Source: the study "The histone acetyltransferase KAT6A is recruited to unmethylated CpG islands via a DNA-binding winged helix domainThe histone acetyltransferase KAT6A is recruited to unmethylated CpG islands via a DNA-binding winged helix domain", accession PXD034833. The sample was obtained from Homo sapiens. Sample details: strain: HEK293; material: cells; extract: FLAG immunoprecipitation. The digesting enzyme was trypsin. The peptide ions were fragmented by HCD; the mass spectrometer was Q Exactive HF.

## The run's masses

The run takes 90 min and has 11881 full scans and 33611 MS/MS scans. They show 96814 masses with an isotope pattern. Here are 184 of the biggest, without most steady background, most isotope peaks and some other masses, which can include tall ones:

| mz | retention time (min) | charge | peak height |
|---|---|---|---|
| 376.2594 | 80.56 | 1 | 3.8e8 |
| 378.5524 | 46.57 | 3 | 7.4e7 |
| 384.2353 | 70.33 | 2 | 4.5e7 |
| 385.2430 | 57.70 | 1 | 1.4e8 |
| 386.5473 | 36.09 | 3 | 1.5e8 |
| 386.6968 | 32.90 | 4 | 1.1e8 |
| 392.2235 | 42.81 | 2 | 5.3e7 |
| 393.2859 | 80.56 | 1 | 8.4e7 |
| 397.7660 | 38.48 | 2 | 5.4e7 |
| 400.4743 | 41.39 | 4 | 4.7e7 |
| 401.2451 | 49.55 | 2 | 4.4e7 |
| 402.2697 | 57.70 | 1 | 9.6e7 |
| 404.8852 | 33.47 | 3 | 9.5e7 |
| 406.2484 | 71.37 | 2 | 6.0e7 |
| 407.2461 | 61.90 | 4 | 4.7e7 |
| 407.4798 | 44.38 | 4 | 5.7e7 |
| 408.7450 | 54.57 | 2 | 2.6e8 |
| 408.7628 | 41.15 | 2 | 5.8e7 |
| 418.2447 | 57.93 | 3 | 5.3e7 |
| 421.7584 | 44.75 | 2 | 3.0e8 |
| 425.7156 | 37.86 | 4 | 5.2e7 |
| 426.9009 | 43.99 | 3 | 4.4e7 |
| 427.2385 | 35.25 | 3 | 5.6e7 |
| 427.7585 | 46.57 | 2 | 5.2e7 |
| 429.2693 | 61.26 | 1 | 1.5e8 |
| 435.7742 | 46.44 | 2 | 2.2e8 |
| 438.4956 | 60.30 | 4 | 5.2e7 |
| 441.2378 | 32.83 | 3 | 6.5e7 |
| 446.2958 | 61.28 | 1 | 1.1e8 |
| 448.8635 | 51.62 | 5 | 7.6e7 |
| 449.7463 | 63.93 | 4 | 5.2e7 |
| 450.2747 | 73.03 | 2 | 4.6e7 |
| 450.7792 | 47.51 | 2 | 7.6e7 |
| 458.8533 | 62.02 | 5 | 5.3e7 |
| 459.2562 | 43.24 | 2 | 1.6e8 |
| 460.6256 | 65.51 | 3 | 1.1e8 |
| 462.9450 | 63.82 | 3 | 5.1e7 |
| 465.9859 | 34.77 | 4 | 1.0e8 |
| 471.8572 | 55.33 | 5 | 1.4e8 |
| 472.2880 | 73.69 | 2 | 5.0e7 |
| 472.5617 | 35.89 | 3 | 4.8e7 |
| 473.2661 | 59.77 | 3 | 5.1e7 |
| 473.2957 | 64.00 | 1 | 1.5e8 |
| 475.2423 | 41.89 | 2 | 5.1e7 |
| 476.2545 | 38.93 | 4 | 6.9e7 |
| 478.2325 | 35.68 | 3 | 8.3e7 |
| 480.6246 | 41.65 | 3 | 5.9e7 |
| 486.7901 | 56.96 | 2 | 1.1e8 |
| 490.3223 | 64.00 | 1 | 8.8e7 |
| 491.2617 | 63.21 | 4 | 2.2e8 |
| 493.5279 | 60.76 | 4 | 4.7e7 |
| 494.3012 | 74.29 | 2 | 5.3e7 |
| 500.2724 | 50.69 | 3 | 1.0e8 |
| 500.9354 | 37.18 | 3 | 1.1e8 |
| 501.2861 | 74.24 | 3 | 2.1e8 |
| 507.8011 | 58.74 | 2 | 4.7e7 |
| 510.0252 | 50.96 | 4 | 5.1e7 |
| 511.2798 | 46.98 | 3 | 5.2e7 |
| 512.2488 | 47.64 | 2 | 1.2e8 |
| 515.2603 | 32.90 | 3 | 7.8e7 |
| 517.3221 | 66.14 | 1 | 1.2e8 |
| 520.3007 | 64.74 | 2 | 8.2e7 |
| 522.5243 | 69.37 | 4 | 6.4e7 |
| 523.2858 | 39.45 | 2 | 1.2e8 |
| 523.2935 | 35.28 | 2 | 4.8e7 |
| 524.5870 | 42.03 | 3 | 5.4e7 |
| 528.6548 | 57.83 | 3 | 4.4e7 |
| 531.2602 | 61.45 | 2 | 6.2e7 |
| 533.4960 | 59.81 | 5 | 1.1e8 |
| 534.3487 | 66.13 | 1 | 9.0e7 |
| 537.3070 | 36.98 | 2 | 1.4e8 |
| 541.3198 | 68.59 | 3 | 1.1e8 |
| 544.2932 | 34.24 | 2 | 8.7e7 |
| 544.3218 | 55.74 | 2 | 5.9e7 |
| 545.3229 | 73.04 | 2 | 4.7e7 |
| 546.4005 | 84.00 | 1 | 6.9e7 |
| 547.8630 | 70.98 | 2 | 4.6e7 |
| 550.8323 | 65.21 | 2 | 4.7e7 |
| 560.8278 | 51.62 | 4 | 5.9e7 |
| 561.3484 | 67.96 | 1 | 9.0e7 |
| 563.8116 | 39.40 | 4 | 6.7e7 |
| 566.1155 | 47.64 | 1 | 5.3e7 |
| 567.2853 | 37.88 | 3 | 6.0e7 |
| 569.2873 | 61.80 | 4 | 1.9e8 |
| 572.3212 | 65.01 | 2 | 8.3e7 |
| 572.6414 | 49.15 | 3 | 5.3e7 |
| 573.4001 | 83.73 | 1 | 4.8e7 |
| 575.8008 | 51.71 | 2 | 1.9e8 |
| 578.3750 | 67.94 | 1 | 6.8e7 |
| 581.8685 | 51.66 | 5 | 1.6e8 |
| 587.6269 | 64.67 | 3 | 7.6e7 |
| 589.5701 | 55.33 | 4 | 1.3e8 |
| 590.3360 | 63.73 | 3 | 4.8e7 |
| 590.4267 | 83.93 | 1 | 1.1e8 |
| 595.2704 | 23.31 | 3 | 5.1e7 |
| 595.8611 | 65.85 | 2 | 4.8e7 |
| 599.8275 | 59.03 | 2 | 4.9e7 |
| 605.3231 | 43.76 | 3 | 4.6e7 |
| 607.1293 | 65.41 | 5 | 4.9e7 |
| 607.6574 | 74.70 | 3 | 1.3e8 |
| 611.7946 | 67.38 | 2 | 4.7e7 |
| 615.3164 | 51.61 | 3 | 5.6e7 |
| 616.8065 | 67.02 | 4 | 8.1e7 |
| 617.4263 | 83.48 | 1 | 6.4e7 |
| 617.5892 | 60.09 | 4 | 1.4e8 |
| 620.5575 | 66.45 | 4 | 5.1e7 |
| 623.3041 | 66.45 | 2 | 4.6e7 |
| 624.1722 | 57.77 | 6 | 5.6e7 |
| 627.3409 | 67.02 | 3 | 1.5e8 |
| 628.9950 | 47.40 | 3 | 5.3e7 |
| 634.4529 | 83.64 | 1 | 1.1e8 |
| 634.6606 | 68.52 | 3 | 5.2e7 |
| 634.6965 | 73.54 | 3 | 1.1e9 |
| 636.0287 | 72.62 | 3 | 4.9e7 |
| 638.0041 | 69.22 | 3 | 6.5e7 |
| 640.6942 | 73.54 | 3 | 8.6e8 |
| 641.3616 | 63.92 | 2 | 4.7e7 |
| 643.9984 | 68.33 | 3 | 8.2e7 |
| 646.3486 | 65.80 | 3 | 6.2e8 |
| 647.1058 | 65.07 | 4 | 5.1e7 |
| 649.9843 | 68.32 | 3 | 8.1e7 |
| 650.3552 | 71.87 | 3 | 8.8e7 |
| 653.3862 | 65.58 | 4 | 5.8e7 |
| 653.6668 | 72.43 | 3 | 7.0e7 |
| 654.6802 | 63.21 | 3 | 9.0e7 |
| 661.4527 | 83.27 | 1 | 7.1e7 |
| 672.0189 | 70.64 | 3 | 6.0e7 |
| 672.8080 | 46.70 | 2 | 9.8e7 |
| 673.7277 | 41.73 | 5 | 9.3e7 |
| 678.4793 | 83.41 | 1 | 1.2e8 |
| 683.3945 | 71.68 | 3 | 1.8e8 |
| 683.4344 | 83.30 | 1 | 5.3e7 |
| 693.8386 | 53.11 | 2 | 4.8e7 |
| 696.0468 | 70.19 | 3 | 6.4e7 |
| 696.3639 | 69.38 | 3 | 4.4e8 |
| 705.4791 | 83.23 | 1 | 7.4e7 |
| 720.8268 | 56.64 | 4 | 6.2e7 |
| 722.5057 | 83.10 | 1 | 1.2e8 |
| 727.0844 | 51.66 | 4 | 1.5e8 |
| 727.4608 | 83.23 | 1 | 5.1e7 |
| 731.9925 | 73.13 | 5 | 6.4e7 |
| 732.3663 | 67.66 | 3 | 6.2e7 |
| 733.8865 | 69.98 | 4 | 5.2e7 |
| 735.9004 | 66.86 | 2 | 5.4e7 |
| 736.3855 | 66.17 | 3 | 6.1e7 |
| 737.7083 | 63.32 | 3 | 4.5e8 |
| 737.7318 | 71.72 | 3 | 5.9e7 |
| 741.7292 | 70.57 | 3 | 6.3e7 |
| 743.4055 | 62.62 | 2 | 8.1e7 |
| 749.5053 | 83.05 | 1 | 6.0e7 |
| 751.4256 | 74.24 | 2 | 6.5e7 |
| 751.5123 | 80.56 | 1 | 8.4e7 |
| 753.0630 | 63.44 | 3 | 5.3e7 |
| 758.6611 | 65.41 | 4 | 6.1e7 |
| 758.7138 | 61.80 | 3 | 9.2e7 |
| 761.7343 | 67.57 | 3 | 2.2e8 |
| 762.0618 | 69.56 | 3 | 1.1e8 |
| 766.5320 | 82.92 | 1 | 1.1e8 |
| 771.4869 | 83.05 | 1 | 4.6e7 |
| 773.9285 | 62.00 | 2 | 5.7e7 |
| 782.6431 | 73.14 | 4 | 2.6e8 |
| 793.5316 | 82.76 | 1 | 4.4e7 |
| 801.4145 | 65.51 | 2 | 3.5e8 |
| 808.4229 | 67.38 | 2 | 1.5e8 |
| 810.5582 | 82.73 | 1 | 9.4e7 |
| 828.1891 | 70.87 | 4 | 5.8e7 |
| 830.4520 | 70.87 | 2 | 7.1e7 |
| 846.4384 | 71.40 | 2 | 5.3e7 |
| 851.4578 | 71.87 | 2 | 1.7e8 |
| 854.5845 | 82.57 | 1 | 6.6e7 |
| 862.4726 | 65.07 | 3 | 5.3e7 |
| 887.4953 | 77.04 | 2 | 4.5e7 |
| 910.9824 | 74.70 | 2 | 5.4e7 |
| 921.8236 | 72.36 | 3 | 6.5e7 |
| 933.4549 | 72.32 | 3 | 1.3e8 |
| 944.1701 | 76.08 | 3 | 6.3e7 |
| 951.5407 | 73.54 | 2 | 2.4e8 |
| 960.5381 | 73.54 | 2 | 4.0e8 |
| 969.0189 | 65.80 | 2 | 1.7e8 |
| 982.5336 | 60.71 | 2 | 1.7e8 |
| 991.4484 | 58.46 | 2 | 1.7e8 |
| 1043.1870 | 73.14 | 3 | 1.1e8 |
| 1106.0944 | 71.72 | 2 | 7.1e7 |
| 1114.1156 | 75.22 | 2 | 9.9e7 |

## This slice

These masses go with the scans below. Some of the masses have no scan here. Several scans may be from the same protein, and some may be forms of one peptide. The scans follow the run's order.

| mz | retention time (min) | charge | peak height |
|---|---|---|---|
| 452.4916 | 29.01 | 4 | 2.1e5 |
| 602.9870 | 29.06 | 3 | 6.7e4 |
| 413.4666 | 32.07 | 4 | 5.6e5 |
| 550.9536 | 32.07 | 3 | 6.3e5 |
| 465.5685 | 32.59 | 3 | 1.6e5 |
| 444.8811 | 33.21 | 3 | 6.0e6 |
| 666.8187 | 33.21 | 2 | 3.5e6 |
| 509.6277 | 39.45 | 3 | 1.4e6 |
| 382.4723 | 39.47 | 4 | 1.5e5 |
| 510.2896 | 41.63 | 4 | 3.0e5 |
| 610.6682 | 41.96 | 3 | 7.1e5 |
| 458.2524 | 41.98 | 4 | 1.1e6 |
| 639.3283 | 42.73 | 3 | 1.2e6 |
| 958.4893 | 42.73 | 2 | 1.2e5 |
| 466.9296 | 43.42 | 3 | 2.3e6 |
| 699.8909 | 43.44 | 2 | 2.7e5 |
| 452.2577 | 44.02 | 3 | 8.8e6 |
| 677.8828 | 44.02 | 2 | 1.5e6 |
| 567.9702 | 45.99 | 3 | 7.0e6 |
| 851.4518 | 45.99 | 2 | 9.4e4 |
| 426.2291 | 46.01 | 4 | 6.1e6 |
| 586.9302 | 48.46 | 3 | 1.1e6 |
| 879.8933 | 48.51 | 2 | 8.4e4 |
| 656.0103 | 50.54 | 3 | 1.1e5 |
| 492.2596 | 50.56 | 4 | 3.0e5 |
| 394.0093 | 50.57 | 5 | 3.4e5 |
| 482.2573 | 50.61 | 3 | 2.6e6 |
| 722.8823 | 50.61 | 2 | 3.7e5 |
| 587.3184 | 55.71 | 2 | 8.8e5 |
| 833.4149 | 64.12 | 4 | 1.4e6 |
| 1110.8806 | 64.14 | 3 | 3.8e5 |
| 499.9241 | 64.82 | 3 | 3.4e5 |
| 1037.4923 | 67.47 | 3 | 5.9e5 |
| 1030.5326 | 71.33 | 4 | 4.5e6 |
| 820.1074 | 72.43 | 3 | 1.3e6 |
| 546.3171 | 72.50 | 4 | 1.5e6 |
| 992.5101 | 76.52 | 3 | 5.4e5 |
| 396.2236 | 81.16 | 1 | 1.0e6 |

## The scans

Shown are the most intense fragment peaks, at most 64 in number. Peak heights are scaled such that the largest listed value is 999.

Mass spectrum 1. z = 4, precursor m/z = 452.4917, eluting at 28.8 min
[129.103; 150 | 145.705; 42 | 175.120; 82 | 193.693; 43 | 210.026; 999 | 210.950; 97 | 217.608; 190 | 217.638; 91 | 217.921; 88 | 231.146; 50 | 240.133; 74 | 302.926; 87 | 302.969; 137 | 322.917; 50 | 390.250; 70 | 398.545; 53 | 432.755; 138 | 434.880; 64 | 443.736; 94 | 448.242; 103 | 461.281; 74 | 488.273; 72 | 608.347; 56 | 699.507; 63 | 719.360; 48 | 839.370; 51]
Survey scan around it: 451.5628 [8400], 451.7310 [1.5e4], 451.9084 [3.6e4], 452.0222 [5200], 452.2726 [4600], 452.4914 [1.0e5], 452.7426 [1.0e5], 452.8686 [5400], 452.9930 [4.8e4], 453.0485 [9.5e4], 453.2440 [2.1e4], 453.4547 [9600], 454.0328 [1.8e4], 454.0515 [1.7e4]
Fragment matches:
432.755 y8++
448.242 prec-NH3++++
175.120 y1
240.133 b2-NH3
461.281 y4
488.273 y9-NH3++
390.250 y3
608.347 y5
398.545 y11+++
231.146 y4++
719.360 y13++
Putative peptide: QKIEDNSQGKAFASKR (prob. 90%)

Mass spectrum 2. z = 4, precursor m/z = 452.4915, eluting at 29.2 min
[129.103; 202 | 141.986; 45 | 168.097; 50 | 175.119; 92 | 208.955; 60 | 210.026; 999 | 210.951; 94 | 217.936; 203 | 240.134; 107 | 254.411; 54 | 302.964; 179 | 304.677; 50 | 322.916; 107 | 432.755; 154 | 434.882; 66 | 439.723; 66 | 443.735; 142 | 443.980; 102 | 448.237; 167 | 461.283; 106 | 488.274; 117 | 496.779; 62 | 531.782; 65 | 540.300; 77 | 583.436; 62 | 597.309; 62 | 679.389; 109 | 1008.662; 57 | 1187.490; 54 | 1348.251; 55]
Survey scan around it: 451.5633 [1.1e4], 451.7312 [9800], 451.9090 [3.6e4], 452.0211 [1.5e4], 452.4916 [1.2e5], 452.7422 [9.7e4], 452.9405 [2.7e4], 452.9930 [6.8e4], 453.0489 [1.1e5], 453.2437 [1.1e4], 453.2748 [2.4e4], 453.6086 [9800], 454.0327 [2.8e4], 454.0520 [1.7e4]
The same precursor as scan 1 and at about the same time. Recurring here: scan 1's y1, y4 and y8++.
Fragment matches:
448.237 prec-NH3++++
432.755 y8++
488.274 y9-NH3++
679.389 y6
240.134 b2-NH3
461.283 y4
175.119 y1
540.300 y10++
531.782 y10-NH3++
496.779 y9++
304.677 y5++
Putative peptide: QKIEDNSQGKAFASKR (prob. 90%)

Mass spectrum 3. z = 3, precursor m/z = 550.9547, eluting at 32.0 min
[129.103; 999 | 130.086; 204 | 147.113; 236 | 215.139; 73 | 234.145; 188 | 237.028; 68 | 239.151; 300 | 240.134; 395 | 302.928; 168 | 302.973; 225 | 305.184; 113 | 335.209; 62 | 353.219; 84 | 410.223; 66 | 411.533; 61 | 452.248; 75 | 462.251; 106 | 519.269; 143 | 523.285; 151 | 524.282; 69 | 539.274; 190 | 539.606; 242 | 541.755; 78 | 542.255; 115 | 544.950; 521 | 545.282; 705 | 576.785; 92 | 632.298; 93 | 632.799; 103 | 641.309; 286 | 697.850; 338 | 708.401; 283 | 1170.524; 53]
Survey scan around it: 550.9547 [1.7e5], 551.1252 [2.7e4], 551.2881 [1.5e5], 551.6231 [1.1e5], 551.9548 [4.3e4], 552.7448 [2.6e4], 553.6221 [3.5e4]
Against scan 2, this peptide measures about 156.09 Da lighter. Moved by the same mass, divided by the ion's charge: scan 2's y4 to 305.184 (y3 here), y6 to 523.285 (y5 here), y10++ to 462.251 (y9++ here).
Fragment matches:
129.103 y1-H2O
545.282 prec-NH3+++
544.950 prec-H2O+++
240.134 b2-NH3
697.850 y13++
239.151 b2-H2O
641.309 y12++
708.401 y7
147.113 y1
130.086 y1-NH3
234.145 y2
523.285 y5
519.269 y10++
305.184 y3
462.251 y9++
632.799 y12-NH3++
632.298 y12-H2O++
576.785 y11++
353.219 b3-NH3
452.248 y4
410.223 y8-NH3++
Putative peptide: QKIEDNSQGKAFASK (prob. 99%)

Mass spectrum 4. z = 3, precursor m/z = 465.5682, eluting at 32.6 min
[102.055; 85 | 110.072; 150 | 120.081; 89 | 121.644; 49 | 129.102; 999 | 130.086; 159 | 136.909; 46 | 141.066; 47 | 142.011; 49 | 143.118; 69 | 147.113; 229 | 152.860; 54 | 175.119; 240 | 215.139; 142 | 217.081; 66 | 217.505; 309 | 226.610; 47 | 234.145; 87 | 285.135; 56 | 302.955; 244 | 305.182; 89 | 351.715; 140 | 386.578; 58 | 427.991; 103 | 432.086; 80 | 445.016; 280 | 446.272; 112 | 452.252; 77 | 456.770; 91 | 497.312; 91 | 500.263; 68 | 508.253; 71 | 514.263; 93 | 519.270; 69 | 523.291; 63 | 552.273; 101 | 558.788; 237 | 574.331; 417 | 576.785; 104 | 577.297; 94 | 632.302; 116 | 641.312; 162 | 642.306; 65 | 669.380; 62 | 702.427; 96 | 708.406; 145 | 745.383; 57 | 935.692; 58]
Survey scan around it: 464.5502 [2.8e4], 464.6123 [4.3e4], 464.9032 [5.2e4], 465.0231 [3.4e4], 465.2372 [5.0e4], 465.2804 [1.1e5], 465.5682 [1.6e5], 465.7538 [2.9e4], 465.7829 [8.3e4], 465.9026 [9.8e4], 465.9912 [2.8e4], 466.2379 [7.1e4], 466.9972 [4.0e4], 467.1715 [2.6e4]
Compared with scan 3, this peptide measures about 256.16 Da lighter. Recurring here: scan 3's y2, y3, y4, y5, y7, y10++, y11++ and y12++.
Fragment matches:
129.102 y1-H2O
147.113 y1
641.312 y12++
130.086 y1-NH3
708.406 y7
215.139 a2
632.302 y12-H2O++
576.785 y11++
305.182 y3
120.081 imm F
234.145 y2
102.055 imm E
452.252 y4
519.270 y10++
523.291 y5
Putative peptide: IEDNSQGKAFASK (prob. 99%)

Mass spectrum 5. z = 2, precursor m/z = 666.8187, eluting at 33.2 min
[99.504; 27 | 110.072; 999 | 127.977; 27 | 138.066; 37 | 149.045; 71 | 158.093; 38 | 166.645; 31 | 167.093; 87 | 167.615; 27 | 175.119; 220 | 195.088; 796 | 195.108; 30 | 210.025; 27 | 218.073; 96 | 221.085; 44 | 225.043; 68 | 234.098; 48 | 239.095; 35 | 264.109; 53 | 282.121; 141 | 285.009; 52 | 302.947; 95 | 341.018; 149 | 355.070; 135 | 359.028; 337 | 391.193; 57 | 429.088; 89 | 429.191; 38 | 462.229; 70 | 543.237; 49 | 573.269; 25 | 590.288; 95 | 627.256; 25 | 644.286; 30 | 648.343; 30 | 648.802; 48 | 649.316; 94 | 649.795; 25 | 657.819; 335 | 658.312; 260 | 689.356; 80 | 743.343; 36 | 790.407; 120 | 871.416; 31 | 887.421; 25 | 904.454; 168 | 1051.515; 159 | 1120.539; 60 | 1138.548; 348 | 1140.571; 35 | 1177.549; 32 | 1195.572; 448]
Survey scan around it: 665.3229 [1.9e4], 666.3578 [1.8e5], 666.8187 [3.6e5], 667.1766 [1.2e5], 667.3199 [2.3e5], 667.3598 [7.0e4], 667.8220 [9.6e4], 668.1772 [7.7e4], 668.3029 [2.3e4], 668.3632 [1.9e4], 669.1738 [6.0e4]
Fragment matches:
110.072 imm H
195.088 b2
1195.572 y11
1138.548 y10
657.819 prec-H2O++
658.312 prec-NH3++
175.119 y1
904.454 y8
1051.515 y9
282.121 b3
790.407 y7
590.288 y5
167.093 a2
689.356 y6
462.229 y4
1120.539 y10-H2O
391.193 y3
264.109 b3-H2O
543.237 b5
429.191 b4
158.093 y1-NH3
743.343 b7
1177.549 y11-H2O
871.416 b8
644.286 b6
887.421 y8-NH3
627.256 b6-NH3
573.269 y5-NH3
Putative peptide: HGSFNTVQASER (prob. 99%)

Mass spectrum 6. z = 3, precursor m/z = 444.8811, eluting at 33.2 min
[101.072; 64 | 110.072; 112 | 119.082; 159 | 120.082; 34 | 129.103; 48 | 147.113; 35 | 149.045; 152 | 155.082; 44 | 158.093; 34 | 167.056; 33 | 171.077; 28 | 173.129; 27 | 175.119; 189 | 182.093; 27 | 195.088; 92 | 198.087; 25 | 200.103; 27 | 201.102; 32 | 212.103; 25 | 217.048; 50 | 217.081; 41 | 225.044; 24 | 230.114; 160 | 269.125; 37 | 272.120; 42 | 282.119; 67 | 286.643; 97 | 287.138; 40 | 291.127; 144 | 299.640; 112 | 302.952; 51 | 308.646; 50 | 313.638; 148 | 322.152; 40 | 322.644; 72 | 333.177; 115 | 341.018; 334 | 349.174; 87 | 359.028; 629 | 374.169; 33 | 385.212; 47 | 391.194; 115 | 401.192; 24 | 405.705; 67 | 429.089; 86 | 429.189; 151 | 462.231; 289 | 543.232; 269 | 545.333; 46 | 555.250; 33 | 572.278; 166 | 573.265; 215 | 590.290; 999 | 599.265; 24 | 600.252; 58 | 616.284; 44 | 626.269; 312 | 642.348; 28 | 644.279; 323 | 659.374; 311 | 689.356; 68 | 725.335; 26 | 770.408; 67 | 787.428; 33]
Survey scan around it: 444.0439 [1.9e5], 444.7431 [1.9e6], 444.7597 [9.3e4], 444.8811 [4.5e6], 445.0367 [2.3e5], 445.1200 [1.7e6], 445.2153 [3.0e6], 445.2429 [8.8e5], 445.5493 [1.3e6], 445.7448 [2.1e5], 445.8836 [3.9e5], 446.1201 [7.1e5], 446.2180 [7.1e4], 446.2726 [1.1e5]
The same neutral mass as scan 5, in a different charge state and at about the same time. Recurring here: that scan's b4, b5, b6, y1, y3, y4, y5 and y6.
Fragment matches:
590.290 y5
644.279 b6
626.269 b6-H2O
462.231 y4
543.232 b5
573.265 y5-NH3
175.119 y1
572.278 y5-H2O
429.189 b4
313.638 b6-H2O++
391.194 y3
110.072 imm H
286.643 y5-H2O++
195.088 b2
322.644 b6++
689.356 y6
282.119 b3
101.072 imm Q
616.284 a6
272.120 b5++
217.081 SE internal
287.138 y2-NH3
120.082 imm F
158.093 y1-NH3
374.169 y3-NH3
200.103 QA internal
725.335 b7-H2O
401.192 a4
Putative peptide: HGSFNTVQASER (prob. 99%)

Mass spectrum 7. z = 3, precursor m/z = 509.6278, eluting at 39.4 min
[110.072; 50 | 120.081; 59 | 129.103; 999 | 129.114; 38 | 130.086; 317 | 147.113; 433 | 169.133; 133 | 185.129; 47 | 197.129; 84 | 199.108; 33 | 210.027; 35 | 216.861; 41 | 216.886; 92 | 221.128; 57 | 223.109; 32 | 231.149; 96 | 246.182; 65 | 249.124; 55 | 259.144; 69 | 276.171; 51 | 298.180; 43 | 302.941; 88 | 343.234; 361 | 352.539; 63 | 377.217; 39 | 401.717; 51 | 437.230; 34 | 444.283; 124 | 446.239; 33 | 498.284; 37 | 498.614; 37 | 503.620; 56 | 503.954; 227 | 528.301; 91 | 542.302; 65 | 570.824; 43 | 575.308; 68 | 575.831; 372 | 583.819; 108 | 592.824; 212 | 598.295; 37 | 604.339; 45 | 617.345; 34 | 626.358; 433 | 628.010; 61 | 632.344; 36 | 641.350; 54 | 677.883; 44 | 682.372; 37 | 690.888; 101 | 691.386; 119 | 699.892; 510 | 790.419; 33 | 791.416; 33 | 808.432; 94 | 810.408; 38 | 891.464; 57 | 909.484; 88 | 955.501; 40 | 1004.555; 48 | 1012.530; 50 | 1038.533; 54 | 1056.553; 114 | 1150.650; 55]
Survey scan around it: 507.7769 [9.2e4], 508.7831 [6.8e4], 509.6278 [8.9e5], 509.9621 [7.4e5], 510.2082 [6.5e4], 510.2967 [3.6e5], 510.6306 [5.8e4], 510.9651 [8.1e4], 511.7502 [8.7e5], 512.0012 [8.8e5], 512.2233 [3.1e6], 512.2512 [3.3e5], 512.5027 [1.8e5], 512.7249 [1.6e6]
Fragment matches:
129.103 y1-H2O
699.892 y12++
147.113 y1
626.358 y11++
575.831 y10++
343.234 y3
130.086 y1-NH3
503.954 prec-NH3+++
592.824 b10++
169.133 PV-CO internal
444.283 y4
691.386 y12-NH3++
583.819 b10-H2O++
690.888 b12++
197.129 PV internal
259.144 b2-NH3
542.302 b9++
246.182 y2
120.081 imm F
221.128 FT-CO internal
503.620 prec-H2O+++
249.124 FT internal
1150.650 y10
641.350 b11++
276.171 b2
377.217 b3
129.114 imm R
682.372 b12-NH3++
632.344 b11-H2O++
617.345 y11-H2O++
437.230 b7++
199.108 TP internal
Putative peptide: KFTPERNPITPVK (prob. 99%)

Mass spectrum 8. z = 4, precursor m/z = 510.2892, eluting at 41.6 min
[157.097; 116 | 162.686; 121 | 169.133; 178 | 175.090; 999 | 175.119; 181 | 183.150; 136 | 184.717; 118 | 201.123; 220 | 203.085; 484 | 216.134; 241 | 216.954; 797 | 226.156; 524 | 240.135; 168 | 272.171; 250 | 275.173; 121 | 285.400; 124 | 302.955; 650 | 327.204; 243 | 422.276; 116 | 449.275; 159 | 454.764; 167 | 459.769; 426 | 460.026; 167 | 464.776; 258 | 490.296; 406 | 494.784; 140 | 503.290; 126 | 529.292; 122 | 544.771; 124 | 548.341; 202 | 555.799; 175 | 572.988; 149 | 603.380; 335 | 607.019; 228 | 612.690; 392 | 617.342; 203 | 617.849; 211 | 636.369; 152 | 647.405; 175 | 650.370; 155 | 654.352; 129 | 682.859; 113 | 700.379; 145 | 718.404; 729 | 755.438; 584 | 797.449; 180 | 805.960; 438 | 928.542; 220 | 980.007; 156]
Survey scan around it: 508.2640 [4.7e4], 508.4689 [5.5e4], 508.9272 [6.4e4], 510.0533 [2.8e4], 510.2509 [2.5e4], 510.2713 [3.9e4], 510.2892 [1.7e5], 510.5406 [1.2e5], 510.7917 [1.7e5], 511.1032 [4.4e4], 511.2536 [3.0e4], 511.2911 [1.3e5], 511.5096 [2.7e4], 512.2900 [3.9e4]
Fragment matches:
175.090 a2
718.404 y6
755.438 y13++
226.156 PK internal
203.085 b2
805.960 y14++
459.769 y16++++
490.296 y4
612.690 y16+++
603.380 y5
464.776 y8++
327.204 PKT internal
216.134 SK internal
201.123 LS internal
928.542 y8
797.449 y14-NH3++
555.799 b10++
650.370 y11++
636.369 y17+++
529.292 y9++
275.173 y2
Putative peptide: MAPKTPIKNEPIDLSKQK (prob. 99%)

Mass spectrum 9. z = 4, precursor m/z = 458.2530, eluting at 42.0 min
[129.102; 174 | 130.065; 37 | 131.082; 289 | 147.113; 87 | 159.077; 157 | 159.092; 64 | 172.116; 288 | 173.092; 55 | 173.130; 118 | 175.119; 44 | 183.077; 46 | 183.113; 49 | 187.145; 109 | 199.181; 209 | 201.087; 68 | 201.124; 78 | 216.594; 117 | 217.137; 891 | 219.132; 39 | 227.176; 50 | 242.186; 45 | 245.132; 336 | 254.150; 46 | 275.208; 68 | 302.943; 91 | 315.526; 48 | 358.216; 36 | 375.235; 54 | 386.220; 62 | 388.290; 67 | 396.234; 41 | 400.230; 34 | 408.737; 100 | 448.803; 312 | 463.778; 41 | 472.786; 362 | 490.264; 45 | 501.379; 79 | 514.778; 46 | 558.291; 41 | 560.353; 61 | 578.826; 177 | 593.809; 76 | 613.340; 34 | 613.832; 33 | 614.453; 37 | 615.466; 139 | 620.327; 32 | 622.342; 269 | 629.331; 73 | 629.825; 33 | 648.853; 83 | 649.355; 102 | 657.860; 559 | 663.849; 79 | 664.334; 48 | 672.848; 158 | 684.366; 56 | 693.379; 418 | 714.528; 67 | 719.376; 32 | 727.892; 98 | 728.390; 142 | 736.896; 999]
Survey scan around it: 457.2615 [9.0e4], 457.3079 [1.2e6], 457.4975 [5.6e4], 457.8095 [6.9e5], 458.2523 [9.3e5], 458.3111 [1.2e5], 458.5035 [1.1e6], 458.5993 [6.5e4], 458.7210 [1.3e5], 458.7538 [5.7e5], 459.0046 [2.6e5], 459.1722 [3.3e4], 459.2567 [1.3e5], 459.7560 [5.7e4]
Fragment matches:
736.896 y13++
217.137 a2
657.860 y11++
693.379 y12++
472.786 y7++
245.132 b2
131.082 SA-CO internal
622.342 y10++
199.181 LI-CO internal
578.826 y9++
129.102 y1-H2O
159.077 SA internal
728.390 y13-H2O++ iso1
173.130 IS-CO internal
649.355 y11-H2O++ iso1
727.892 y13-H2O++
147.113 y1
648.853 y11-H2O++
201.124 IS internal
275.208 y2
386.220 y9+++
560.353 y4
227.176 LI internal
183.113 IS-H2O internal
315.526 y7+++
463.778 y7-H2O++
358.216 b3
613.340 y10-H2O++
613.832 y10-NH3++
Putative peptide: MLISAASPDIRDREKK (prob. 99%)

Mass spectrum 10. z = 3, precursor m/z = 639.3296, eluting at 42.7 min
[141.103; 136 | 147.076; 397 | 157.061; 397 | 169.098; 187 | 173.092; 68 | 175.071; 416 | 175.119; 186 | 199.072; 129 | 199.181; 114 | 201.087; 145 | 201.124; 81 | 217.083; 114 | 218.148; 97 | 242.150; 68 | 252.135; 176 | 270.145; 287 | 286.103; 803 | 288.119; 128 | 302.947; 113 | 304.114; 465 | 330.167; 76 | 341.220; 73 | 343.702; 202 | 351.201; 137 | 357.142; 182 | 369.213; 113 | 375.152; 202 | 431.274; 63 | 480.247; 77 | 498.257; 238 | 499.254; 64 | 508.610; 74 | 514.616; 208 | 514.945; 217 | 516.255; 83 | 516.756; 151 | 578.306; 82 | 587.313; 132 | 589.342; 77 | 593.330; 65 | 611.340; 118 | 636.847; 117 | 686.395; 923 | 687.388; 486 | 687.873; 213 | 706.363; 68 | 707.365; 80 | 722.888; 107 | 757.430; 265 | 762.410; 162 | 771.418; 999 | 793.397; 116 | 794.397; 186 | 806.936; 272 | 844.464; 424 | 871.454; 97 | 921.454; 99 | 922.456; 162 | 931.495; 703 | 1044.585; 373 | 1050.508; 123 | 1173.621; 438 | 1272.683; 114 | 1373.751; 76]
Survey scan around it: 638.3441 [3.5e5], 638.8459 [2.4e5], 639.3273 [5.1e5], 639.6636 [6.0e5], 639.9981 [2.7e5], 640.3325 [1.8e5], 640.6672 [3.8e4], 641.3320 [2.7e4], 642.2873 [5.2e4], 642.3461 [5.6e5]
Fragment matches:
771.418 y15++
686.395 y6
286.103 b3-H2O
931.495 y9
304.114 b3
1173.621 y11
844.464 y8
175.071 b2
157.061 b2-H2O
147.076 a2
1044.585 y10
270.145 PAT internal
806.936 y16++
757.430 y7
498.257 PATVE internal
343.702 y6++
375.152 b4
169.098 AP internal
175.119 y1
357.142 b4-H2O
252.135 PAT-H2O internal
762.410 y15-H2O++
201.087 EA internal
141.103 AP-CO internal
587.313 y11++
199.072 SE-H2O internal
288.119 SEA internal
611.340 PATVEL internal
636.847 y12++
217.083 SE internal
1272.683 y12
369.213 PATV internal
722.888 y14++
871.454 y17++
578.306 y11-H2O++
201.124 TV internal
589.342 y5
1373.751 y13
330.167 TVE internal
173.092 AT internal
431.274 y3
Putative peptide: SSEAPATVELSSAPSAQKR (prob. 99%)

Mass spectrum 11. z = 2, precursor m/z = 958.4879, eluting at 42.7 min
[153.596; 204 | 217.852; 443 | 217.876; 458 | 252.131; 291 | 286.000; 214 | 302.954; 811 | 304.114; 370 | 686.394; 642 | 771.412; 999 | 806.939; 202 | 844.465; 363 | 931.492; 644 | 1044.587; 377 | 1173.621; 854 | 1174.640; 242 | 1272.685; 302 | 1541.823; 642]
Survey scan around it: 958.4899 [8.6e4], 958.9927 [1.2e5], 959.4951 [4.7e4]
The same neutral mass as scan 10, at another charge and at about the same time. The peaks in common include scan 10's y6, y8, y9, y10, y11, y12, y15++ and y16++.
Fragment matches:
771.412 y15++
1173.621 y11
931.492 y9
686.394 y6
1541.823 y15
1044.587 y10
304.114 b3
844.465 y8
1272.685 y12
806.939 y16++
Putative peptide: SSEAPATVELSSAPSAQKR (prob. 90%)

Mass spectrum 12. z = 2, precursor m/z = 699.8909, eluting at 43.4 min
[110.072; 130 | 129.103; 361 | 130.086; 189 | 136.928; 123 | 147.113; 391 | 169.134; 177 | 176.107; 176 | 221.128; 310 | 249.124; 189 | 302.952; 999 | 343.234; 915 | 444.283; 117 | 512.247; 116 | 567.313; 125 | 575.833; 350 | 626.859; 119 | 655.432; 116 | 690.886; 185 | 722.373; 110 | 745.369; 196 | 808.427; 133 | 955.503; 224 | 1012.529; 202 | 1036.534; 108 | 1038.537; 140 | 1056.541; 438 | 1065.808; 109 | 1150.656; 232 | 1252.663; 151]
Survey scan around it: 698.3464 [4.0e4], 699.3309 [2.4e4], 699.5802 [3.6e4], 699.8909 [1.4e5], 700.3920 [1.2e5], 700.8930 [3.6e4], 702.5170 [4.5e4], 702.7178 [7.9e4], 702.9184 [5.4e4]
Compared with scan 7, this peptide measures about 128.09 Da lighter. Shared peaks include scan 7's y1, y3, y4, y10 and y10++. Shifted by that mass: scan 7's b3 to 249.124 (b2 here).
Fragment matches:
343.234 y3
1056.541 b9
147.113 y1
129.103 y1-H2O
575.833 y10++
221.128 a2
1150.656 y10
955.503 b8
745.369 b6
249.124 b2
130.086 y1-NH3
690.886 prec-H2O++
1252.663 b11
1038.537 b9-H2O
567.313 y10-NH3++
444.283 y4
Putative peptide: FTPERNPITPVK (prob. 90%)

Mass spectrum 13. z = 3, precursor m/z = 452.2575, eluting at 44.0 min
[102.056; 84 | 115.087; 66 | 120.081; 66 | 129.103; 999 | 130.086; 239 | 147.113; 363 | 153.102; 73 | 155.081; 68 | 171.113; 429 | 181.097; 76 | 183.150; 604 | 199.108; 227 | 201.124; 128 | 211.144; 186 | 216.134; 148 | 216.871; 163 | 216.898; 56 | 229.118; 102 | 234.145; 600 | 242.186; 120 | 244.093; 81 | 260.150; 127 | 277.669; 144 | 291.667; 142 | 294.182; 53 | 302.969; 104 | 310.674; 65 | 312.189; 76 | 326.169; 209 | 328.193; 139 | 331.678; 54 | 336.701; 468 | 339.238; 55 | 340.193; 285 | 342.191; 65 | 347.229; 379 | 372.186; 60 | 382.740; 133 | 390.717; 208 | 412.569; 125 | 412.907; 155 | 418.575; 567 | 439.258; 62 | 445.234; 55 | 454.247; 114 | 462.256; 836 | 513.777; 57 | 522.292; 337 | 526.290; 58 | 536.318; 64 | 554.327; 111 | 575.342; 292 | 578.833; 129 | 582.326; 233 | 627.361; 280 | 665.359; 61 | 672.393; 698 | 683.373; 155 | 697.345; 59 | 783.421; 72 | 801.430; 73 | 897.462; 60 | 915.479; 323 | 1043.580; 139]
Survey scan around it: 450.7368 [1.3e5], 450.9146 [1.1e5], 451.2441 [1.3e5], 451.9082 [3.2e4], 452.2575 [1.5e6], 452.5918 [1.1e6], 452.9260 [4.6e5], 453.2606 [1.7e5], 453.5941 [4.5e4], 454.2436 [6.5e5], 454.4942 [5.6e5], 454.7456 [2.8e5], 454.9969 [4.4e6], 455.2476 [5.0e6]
Fragment matches:
129.103 y1-H2O
462.256 y4
672.393 y6
183.150 PI-CO internal
234.145 y2
418.575 y11+++
336.701 y6++
171.113 a2
347.229 y3
147.113 y1
522.292 y9++
915.479 y8
575.342 y5
627.361 y11++
130.086 y1-NH3
582.326 PIKNE internal
199.108 b2
326.169 PID internal
390.717 b7++
211.144 PI internal
683.373 b6
216.134 y2-H2O
277.669 b5++
1043.580 y9
578.833 y10++
201.124 LS internal
242.186 IK internal
554.327 b5
229.118 ID internal
102.056 imm E
244.093 NE internal
181.097 b2-H2O
312.189 b3
801.430 y7
783.421 y7-H2O
342.191 b6++
536.318 b5-H2O
439.258 PIDL internal
665.359 b6-H2O
372.186 KNE internal
897.462 y8-H2O
526.290 PIDLS internal
513.777 y9-NH3++
339.238 PIK internal
445.234 y4-NH3
294.182 b3-H2O
Putative peptide: TPIKNEPIDLSK (prob. 99%)

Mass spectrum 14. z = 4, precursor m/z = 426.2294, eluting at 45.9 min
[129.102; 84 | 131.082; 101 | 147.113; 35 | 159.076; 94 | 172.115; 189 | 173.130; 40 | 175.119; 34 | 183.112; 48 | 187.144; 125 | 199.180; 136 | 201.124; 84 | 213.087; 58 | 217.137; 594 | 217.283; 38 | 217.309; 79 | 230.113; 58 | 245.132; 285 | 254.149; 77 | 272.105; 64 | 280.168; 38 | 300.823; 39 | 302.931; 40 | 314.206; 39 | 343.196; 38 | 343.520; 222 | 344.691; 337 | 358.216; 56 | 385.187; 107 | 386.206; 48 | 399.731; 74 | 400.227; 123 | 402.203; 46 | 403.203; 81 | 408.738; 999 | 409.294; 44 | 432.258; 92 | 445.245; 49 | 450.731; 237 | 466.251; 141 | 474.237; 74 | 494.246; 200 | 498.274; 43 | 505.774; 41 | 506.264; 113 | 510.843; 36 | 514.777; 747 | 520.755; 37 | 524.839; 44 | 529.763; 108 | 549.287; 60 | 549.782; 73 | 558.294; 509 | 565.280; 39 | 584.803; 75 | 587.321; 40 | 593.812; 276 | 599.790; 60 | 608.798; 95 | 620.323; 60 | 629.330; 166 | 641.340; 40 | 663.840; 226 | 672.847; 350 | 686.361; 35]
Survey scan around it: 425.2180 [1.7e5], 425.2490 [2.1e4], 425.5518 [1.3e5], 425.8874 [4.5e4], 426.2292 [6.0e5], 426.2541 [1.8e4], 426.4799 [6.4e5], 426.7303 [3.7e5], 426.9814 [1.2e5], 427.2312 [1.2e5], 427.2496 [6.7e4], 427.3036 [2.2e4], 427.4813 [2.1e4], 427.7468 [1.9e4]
Against scan 9, the neutral mass is about 128.09 Da lighter. Recurring here: scan 9's b2, b3 and y1. Shifted by that mass, divided by the ion's charge: scan 9's y4 to 432.258 (y3 here), y7++ to 408.738 (y6++ here), y9++ to 514.777 (y8++ here), y9+++ to 343.520 (y8+++ here), y10++ to 558.294 (y9++ here).
Fragment matches:
408.738 y6++
514.777 y8++
217.137 a2
558.294 y9++
672.847 y12++
245.132 b2
593.812 y10++
663.840 y12-H2O++
343.520 y8+++
629.330 y11++
466.251 y7++
400.227 y6-NH3++
506.264 y8-NH3++
131.082 SA-CO internal
159.076 SA internal
432.258 y3
129.102 y1-H2O
201.124 IS internal
584.803 y10-H2O++
399.731 y6-H2O++
549.782 y9-NH3++
620.323 y11-H2O++
549.287 y9-H2O++
213.087 PD internal
230.113 SAA internal
358.216 b3
445.245 b4
183.112 IS-H2O internal
498.274 b5-H2O
505.774 y8-H2O++
173.130 IS-CO internal
587.321 b6
314.206 LIS internal
343.196 ISAA internal
686.361 y5-NH3
147.113 y1
Putative peptide: MLISAASPDIRDREK (prob. 99%)

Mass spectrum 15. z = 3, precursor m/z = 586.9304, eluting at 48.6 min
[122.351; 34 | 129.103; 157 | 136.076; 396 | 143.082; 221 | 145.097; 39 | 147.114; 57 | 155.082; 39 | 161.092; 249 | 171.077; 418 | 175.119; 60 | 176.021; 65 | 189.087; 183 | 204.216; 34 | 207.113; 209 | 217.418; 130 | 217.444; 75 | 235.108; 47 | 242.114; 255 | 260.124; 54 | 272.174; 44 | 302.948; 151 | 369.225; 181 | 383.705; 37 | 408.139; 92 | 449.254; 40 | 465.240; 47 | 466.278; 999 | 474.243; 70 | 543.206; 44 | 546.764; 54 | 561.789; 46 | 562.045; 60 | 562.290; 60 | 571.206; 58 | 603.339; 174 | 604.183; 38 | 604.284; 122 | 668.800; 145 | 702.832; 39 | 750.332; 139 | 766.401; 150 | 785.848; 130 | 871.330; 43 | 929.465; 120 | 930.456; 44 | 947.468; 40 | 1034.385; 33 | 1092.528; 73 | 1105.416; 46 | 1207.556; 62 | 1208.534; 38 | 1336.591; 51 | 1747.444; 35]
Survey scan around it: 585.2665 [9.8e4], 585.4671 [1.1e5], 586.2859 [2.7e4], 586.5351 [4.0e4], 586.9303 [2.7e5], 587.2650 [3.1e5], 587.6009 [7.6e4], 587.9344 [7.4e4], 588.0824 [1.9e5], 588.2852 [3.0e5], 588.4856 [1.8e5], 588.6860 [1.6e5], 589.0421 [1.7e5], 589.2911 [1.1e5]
Fragment matches:
466.278 y4
171.077 b2-H2O
136.076 imm Y
242.114 b3-H2O
161.092 a2
207.113 AY-CO internal
189.087 b2
369.225 y3
603.339 y5
766.401 y6
668.800 y10++
750.332 y11++
785.848 y12++
604.284 y9++
929.465 y7
408.139 YED internal
1092.528 y8
1207.556 y9
175.119 y1
571.206 YEDY internal
546.764 y8++
260.124 b3
1336.591 y10
235.108 AY internal
465.240 y7++
272.174 y2
449.254 y4-NH3
383.705 y6++
Putative peptide: STAYEDYYYHPPPR (prob. 99%)

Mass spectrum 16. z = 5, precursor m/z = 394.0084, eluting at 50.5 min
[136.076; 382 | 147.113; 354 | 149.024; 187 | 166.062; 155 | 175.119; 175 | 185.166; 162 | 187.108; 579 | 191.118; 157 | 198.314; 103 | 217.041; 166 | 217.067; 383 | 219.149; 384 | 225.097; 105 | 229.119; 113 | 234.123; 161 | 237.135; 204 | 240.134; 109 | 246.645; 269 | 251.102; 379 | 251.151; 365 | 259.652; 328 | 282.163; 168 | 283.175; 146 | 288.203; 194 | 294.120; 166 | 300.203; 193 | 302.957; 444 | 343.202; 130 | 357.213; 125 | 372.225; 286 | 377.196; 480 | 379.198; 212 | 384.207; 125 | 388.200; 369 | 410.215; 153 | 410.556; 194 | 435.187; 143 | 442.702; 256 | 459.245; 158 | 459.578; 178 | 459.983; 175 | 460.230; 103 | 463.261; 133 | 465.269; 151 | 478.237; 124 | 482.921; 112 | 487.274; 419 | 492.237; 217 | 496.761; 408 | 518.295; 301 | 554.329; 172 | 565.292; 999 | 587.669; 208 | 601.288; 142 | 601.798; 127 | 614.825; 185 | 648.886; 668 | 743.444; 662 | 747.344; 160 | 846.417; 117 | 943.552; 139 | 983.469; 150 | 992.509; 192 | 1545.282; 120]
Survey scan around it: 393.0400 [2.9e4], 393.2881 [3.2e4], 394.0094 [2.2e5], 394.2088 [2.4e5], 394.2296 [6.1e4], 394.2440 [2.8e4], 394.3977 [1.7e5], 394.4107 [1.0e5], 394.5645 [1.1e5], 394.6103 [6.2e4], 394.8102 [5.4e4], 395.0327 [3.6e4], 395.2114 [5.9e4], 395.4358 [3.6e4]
Fragment matches:
565.292 y10++
377.196 y10+++
496.761 y9++
136.076 imm Y
147.113 y1
992.509 y9
614.825 y11++
459.578 y12+++ iso1
459.245 y12+++
410.215 y11+++
357.213 b3
482.921 y13+++
Putative peptide: LKDYAFVHFEDRGAAVK (prob. 90%)

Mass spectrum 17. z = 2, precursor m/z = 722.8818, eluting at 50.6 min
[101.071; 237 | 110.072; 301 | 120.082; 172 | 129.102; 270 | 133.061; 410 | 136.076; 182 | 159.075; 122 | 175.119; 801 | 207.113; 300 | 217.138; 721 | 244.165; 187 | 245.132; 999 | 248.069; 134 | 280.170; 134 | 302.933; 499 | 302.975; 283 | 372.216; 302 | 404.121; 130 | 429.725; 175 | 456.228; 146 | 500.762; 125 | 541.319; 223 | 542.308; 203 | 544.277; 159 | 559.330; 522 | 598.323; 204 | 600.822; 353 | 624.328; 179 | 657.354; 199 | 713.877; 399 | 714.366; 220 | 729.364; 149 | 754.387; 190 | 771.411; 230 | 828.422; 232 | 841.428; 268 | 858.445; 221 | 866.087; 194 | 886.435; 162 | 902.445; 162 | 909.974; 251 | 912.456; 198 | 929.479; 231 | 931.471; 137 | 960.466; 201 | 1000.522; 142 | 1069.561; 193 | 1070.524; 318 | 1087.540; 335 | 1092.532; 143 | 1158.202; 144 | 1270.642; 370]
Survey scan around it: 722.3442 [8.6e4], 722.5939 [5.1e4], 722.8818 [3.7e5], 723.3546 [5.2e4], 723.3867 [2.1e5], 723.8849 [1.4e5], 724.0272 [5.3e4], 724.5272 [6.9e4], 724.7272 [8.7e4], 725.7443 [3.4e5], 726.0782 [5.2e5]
Relative to scan 14, this peptide measures about 257.14 Da lighter. Recurring here: scan 14's b2. Shifted by that mass, divided by the ion's charge: scan 14's y3 to 175.119 (y1 here), y9++ to 429.725 (y7++ here), y11++ to 500.762 (y9++ here), y12++ to 544.277 (y10++ here).
Fragment matches:
245.132 b2
175.119 y1
217.138 a2
559.330 y4
713.877 prec-H2O++
1270.642 b12
600.822 y11++
1087.540 y10
1070.524 y10-NH3
841.428 y7-NH3
929.479 y8
771.411 b8
541.319 y4-H2O
858.445 y7
714.366 prec-NH3++
542.308 y4-NH3
657.354 y12++
912.456 y8-NH3
754.387 y6-NH3
429.725 y7++
886.435 b9
544.277 y10++
1000.522 y9
500.762 y9++
159.075 SA internal
Putative peptide: MLISAASPDIRDR (prob. 99%)

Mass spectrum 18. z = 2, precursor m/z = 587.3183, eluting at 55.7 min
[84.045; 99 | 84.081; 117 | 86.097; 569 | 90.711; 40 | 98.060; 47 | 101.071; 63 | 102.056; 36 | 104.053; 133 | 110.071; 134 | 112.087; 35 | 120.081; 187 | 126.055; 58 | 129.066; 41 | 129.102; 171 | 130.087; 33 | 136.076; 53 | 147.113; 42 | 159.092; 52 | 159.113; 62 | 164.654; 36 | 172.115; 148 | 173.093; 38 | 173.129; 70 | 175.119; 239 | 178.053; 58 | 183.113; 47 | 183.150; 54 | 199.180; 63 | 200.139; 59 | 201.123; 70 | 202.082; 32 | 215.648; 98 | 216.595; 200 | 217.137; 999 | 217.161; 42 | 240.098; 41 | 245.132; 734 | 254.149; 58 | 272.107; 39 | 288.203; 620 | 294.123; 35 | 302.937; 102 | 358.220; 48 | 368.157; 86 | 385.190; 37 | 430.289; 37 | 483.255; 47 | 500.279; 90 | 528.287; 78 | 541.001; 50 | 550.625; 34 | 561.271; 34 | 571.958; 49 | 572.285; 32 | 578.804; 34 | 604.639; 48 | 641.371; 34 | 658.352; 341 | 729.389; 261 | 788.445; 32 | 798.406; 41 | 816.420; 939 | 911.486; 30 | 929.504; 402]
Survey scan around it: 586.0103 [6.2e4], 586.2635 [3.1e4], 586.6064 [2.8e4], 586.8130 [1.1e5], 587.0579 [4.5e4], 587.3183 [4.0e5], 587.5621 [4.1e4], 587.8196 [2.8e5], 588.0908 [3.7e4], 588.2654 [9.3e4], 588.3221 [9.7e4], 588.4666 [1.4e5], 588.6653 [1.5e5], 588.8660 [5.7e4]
Against scan 17, the neutral mass is about 271.13 Da lighter. Shared peaks include scan 17's b2 and y1. Moved by the same mass: that scan's y4 to 288.203 (y2 here), y8 to 658.352 (y6 here), y9 to 729.389 (y7 here), y10 to 816.420 (y8 here).
Fragment matches:
217.137 a2
816.420 y8
245.132 b2
288.203 y2
86.097 imm L/I
929.504 y9
658.352 y6
729.389 y7
175.119 y1
104.053 imm M
500.279 y4
173.129 IS-CO internal
201.123 IS internal
358.220 b3
183.113 IS-H2O internal
483.255 y4-NH3
798.406 y8-H2O
112.087 imm R-NH3
578.804 prec-NH3++
911.486 y9-H2O
Putative peptide: MLISAASPDIR (prob. 99%)

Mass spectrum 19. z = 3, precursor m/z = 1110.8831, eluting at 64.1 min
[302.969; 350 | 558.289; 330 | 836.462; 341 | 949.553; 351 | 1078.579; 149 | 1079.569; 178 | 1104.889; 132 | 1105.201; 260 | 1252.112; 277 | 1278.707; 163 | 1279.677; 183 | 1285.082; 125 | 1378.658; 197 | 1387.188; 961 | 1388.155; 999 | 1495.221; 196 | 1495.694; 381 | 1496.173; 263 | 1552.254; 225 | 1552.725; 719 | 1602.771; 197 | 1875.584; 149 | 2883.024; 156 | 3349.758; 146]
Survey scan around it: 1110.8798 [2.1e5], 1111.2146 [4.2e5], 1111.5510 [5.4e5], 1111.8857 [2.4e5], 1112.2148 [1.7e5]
Fragment matches:
1387.188 y26++
949.553 y9
836.462 y8
558.289 b5
1105.201 prec-NH3+++
1552.254 y29++
1378.658 y26-NH3++
1495.221 y28++
1278.707 y12
1078.579 y10
1104.889 prec-H2O+++
Putative peptide: KVNSEPSSPYREEQGSGGYSLEIGSLAAVYR (prob. 60%)

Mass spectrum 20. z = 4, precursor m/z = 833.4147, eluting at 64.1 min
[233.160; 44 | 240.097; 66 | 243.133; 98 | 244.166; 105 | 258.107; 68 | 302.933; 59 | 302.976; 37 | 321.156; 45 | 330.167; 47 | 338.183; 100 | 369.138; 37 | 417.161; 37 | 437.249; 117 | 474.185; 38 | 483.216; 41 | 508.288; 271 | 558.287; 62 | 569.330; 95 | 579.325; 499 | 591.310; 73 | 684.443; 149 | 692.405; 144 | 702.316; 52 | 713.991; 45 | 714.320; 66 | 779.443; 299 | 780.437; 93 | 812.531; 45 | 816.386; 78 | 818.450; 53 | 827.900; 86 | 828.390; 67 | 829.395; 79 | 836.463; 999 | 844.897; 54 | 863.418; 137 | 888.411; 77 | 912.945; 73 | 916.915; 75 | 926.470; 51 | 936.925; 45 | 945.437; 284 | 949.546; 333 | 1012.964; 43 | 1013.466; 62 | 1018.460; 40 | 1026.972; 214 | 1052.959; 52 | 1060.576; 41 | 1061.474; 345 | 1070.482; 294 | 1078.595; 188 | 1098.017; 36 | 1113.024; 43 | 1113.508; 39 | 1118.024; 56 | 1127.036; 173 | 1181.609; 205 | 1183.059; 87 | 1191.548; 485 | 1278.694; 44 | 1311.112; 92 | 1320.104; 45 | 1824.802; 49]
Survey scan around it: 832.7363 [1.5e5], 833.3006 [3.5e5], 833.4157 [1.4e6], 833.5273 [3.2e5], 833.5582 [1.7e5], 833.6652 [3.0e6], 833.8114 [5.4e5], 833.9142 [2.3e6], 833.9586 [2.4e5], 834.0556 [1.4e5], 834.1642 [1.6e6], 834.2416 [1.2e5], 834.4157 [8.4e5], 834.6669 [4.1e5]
Fragment matches:
836.463 y8
579.325 y5
1191.548 b22++
1061.474 b20-H2O++
949.546 y9
779.443 y7
1070.482 b20++
945.437 b18++
508.288 y4
1026.972 b19++
1078.595 y10
1127.036 b21++
692.405 y6
437.249 y3
338.183 y2
243.133 LE internal
1311.112 b25-H2O++
829.395 b8
816.386 b14++
888.411 b16++
916.915 b17++
258.107 EQ internal
714.320 b20+++ iso1
240.097 EQ-H2O internal
558.287 b5
1118.024 b21-H2O++
844.897 b15++
818.450 y8-H2O
926.470 b9
330.167 SLE internal
321.156 y2-NH3
936.925 b18-NH3++
1320.104 b25++
713.991 b20+++
1278.694 y12
1060.576 y10-H2O
1018.460 b19-NH3++
Putative peptide: KVNSEPSSPYREEQGSGGYSLEIGSLAAVYR (prob. 99%)

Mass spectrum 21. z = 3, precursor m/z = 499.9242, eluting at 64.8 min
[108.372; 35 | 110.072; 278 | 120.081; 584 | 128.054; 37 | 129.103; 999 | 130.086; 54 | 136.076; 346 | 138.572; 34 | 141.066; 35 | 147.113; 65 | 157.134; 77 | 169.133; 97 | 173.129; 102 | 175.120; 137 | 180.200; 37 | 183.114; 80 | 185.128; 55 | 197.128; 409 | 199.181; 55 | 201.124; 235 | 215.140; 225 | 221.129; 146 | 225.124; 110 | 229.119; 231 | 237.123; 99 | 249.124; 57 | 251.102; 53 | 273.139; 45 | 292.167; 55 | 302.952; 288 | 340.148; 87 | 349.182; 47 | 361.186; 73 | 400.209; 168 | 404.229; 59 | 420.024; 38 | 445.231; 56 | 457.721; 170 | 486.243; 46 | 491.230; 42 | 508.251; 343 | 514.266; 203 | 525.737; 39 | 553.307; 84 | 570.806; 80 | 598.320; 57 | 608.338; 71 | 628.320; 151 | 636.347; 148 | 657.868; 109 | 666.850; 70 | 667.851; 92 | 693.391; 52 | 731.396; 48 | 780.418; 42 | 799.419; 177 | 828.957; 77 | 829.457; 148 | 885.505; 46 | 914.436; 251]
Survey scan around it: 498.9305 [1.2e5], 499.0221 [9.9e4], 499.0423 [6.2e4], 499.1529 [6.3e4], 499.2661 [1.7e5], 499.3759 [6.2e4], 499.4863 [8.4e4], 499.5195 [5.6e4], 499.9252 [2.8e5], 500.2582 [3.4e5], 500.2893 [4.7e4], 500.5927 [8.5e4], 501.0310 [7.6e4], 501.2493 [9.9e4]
Fragment matches:
120.081 imm F
136.076 imm Y
508.251 y4
914.436 y7
201.124 LD-CO internal
229.119 LD internal
215.140 a2
514.266 y8++
799.419 y6
457.721 y7++
400.209 y6++
628.320 y10++
636.347 y5
175.120 y1
225.124 b2-H2O
340.148 b3-H2O
570.806 y9++
361.186 y3
292.167 YK internal
491.230 y4-NH3
Putative peptide: ELDLIDYKFGER (prob. 99%)

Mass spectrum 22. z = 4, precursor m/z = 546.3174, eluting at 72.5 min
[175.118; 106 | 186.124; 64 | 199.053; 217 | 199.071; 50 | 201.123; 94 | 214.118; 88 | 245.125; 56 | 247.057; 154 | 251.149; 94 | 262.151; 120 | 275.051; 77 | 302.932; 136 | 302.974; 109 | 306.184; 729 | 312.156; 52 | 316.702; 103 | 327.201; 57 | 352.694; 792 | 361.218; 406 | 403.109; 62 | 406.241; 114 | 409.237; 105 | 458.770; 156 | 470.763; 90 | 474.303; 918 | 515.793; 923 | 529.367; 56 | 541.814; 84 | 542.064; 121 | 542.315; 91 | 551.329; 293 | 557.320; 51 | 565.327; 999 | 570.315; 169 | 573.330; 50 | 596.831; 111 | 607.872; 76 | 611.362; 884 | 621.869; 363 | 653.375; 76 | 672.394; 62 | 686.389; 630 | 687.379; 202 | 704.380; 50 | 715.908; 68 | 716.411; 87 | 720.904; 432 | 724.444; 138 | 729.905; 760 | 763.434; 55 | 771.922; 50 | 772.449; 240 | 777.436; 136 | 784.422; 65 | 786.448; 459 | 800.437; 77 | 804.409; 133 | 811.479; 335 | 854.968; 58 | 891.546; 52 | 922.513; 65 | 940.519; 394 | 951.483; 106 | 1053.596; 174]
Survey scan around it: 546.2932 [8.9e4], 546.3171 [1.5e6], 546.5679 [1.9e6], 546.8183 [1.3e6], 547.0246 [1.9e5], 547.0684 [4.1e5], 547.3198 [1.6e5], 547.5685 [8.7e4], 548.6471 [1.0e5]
Fragment matches:
565.327 b9++
515.793 b8++
474.303 y4
611.362 y5
352.694 b5++
729.905 b12++
306.184 y5++
686.389 b11++
786.448 b13++
720.904 b12-H2O++
361.218 y3
940.519 y8
621.869 b10++
811.479 y7
1053.596 y9
570.315 b14+++
458.770 b7++
724.444 y6
777.436 b13-H2O++
542.064 prec-NH3++++
262.151 y2
406.241 y7++
175.118 y1
409.237 b6++
201.123 SL internal
251.149 LH internal
542.315 prec-NH3++++ iso1
470.763 y8++
214.118 VN internal
541.814 prec-H2O++++
800.437 b6-NH3
922.513 y8-H2O
186.124 VN-CO internal
327.201 IVN internal
245.125 y2-NH3
704.380 b5
Putative peptide: RRIYDIVNVLESLHLVSR (prob. 99%)

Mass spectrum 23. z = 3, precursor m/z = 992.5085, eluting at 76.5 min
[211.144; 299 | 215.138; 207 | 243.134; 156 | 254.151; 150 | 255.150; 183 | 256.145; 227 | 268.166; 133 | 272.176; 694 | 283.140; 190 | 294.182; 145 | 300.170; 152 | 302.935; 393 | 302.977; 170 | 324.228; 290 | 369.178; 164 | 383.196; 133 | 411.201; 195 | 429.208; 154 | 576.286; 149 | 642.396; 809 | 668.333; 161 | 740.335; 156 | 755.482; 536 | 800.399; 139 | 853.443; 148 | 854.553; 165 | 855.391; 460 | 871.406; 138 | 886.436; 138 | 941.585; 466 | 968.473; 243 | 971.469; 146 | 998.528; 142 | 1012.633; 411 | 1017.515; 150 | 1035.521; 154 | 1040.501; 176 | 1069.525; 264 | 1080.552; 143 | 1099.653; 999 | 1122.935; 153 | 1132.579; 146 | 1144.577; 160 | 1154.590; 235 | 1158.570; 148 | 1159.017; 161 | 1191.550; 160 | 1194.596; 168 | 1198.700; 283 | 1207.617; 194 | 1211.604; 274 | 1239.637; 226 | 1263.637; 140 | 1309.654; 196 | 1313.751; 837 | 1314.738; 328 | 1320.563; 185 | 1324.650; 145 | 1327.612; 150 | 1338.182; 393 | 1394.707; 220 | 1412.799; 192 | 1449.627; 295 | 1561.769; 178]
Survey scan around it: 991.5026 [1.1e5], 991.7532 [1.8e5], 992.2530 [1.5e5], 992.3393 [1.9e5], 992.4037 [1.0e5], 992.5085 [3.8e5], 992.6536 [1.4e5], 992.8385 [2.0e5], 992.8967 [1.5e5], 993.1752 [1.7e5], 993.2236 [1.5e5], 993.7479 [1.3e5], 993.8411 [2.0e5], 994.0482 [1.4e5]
Fragment matches:
1099.653 y10
1313.751 y12
642.396 y5
272.176 a2
755.482 y6
941.585 y8
1012.633 y9
1338.182 y25++
211.144 LP internal
1449.627 b13
1198.700 y11
1211.604 y22++
1394.707 y26++
215.138 EL-CO internal
1309.654 y24++
1412.799 y13
1320.563 b12
854.553 y7
369.178 GPVD internal
668.333 b6
1191.550 b11
243.134 EL internal
300.170 b2
254.151 GPV internal
971.469 b9-H2O
1080.552 y20++
268.166 IGP internal
Putative peptide: WIGPVDFSSSDEELVDVSASVLPELKR with an M+1 precursor (prob. 99%)

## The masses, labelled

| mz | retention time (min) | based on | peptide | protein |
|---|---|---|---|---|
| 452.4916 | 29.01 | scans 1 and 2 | QKIEDNSQGKAFASKR | E2F7 |
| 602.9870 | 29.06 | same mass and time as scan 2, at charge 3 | QKIEDNSQGKAFASKR | E2F7 |
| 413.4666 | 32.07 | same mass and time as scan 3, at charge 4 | QKIEDNSQGKAFASK | E2F7 |
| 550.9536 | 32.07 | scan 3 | QKIEDNSQGKAFASK | E2F7 |
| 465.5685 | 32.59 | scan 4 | IEDNSQGKAFASK | E2F7 |
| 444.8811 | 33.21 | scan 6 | HGSFNTVQASER | E2F7 |
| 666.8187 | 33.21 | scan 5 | HGSFNTVQASER | E2F7 |
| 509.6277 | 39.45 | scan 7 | KFTPERNPITPVK | E2F7 |
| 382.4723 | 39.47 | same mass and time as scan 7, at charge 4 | KFTPERNPITPVK | E2F7 |
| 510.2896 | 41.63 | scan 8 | MAPKTPIKNEPIDLSKQK | E2F7 |
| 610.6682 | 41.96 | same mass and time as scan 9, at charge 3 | MLISAASPDIRDREKK | E2F7 |
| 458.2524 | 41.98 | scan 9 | MLISAASPDIRDREKK | E2F7 |
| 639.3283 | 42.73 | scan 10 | SSEAPATVELSSAPSAQKR | E2F7 |
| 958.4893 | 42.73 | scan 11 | SSEAPATVELSSAPSAQKR | E2F7 |
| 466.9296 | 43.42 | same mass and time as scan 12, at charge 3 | FTPERNPITPVK | E2F7 |
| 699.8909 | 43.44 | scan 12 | FTPERNPITPVK | E2F7 |
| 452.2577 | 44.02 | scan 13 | TPIKNEPIDLSK | E2F7 |
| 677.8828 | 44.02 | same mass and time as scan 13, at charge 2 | TPIKNEPIDLSK | E2F7 |
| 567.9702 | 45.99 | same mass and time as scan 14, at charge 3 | MLISAASPDIRDREK | E2F7 |
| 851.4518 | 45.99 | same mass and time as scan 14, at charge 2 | MLISAASPDIRDREK | E2F7 |
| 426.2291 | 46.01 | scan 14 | MLISAASPDIRDREK | E2F7 |
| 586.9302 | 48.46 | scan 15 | STAYEDYYYHPPPR | HNRNPR |
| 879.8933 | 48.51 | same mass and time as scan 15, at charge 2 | STAYEDYYYHPPPR | HNRNPR |
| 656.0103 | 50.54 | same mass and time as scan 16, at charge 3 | LKDYAFVHFEDRGAAVK | HNRNPR |
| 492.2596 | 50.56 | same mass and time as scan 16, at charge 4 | LKDYAFVHFEDRGAAVK | HNRNPR |
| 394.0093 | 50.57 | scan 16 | LKDYAFVHFEDRGAAVK | HNRNPR |
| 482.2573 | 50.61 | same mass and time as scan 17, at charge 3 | MLISAASPDIRDR | E2F7 |
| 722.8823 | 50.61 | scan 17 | MLISAASPDIRDR | E2F7 |
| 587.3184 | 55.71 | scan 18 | MLISAASPDIR | E2F7 |
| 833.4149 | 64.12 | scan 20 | KVNSEPSSPYREEQGSGGYSLEIGSLAAVYR | E2F7 |
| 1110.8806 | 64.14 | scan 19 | KVNSEPSSPYREEQGSGGYSLEIGSLAAVYR (uncertain) | E2F7, if the peptide is right |
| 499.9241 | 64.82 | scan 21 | ELDLIDYKFGER | E2F7 |
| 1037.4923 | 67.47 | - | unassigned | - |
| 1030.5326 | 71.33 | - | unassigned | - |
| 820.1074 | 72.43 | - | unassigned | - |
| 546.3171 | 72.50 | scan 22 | RRIYDIVNVLESLHLVSR | E2F7 |
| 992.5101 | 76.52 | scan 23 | WIGPVDFSSSDEELVDVSASVLPELKR with an M+1 precursor | E2F7 |
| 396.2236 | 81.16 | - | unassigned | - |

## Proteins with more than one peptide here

- Scans 1, 2, 3, 4, 5, 6, 7, 8, 9, 10, 11, 12, 13, 14, 17, 18, 20, 21, 22 and 23: 17 peptides of Transcription factor E2F7 (E2F7, Q96AV8). These scans cover residues 41-71, 89-104, 184-201, 242-253, 365-391, 408-419, 423-469 and 577-595 of its 911 residues. Scan 19 may belong here too.
- Scans 15 and 16: 2 peptides of Heterogeneous nuclear ribonucleoprotein R (HNRNPR, O43390). These scans cover residues 373-389 and 428-441 of its 633 residues.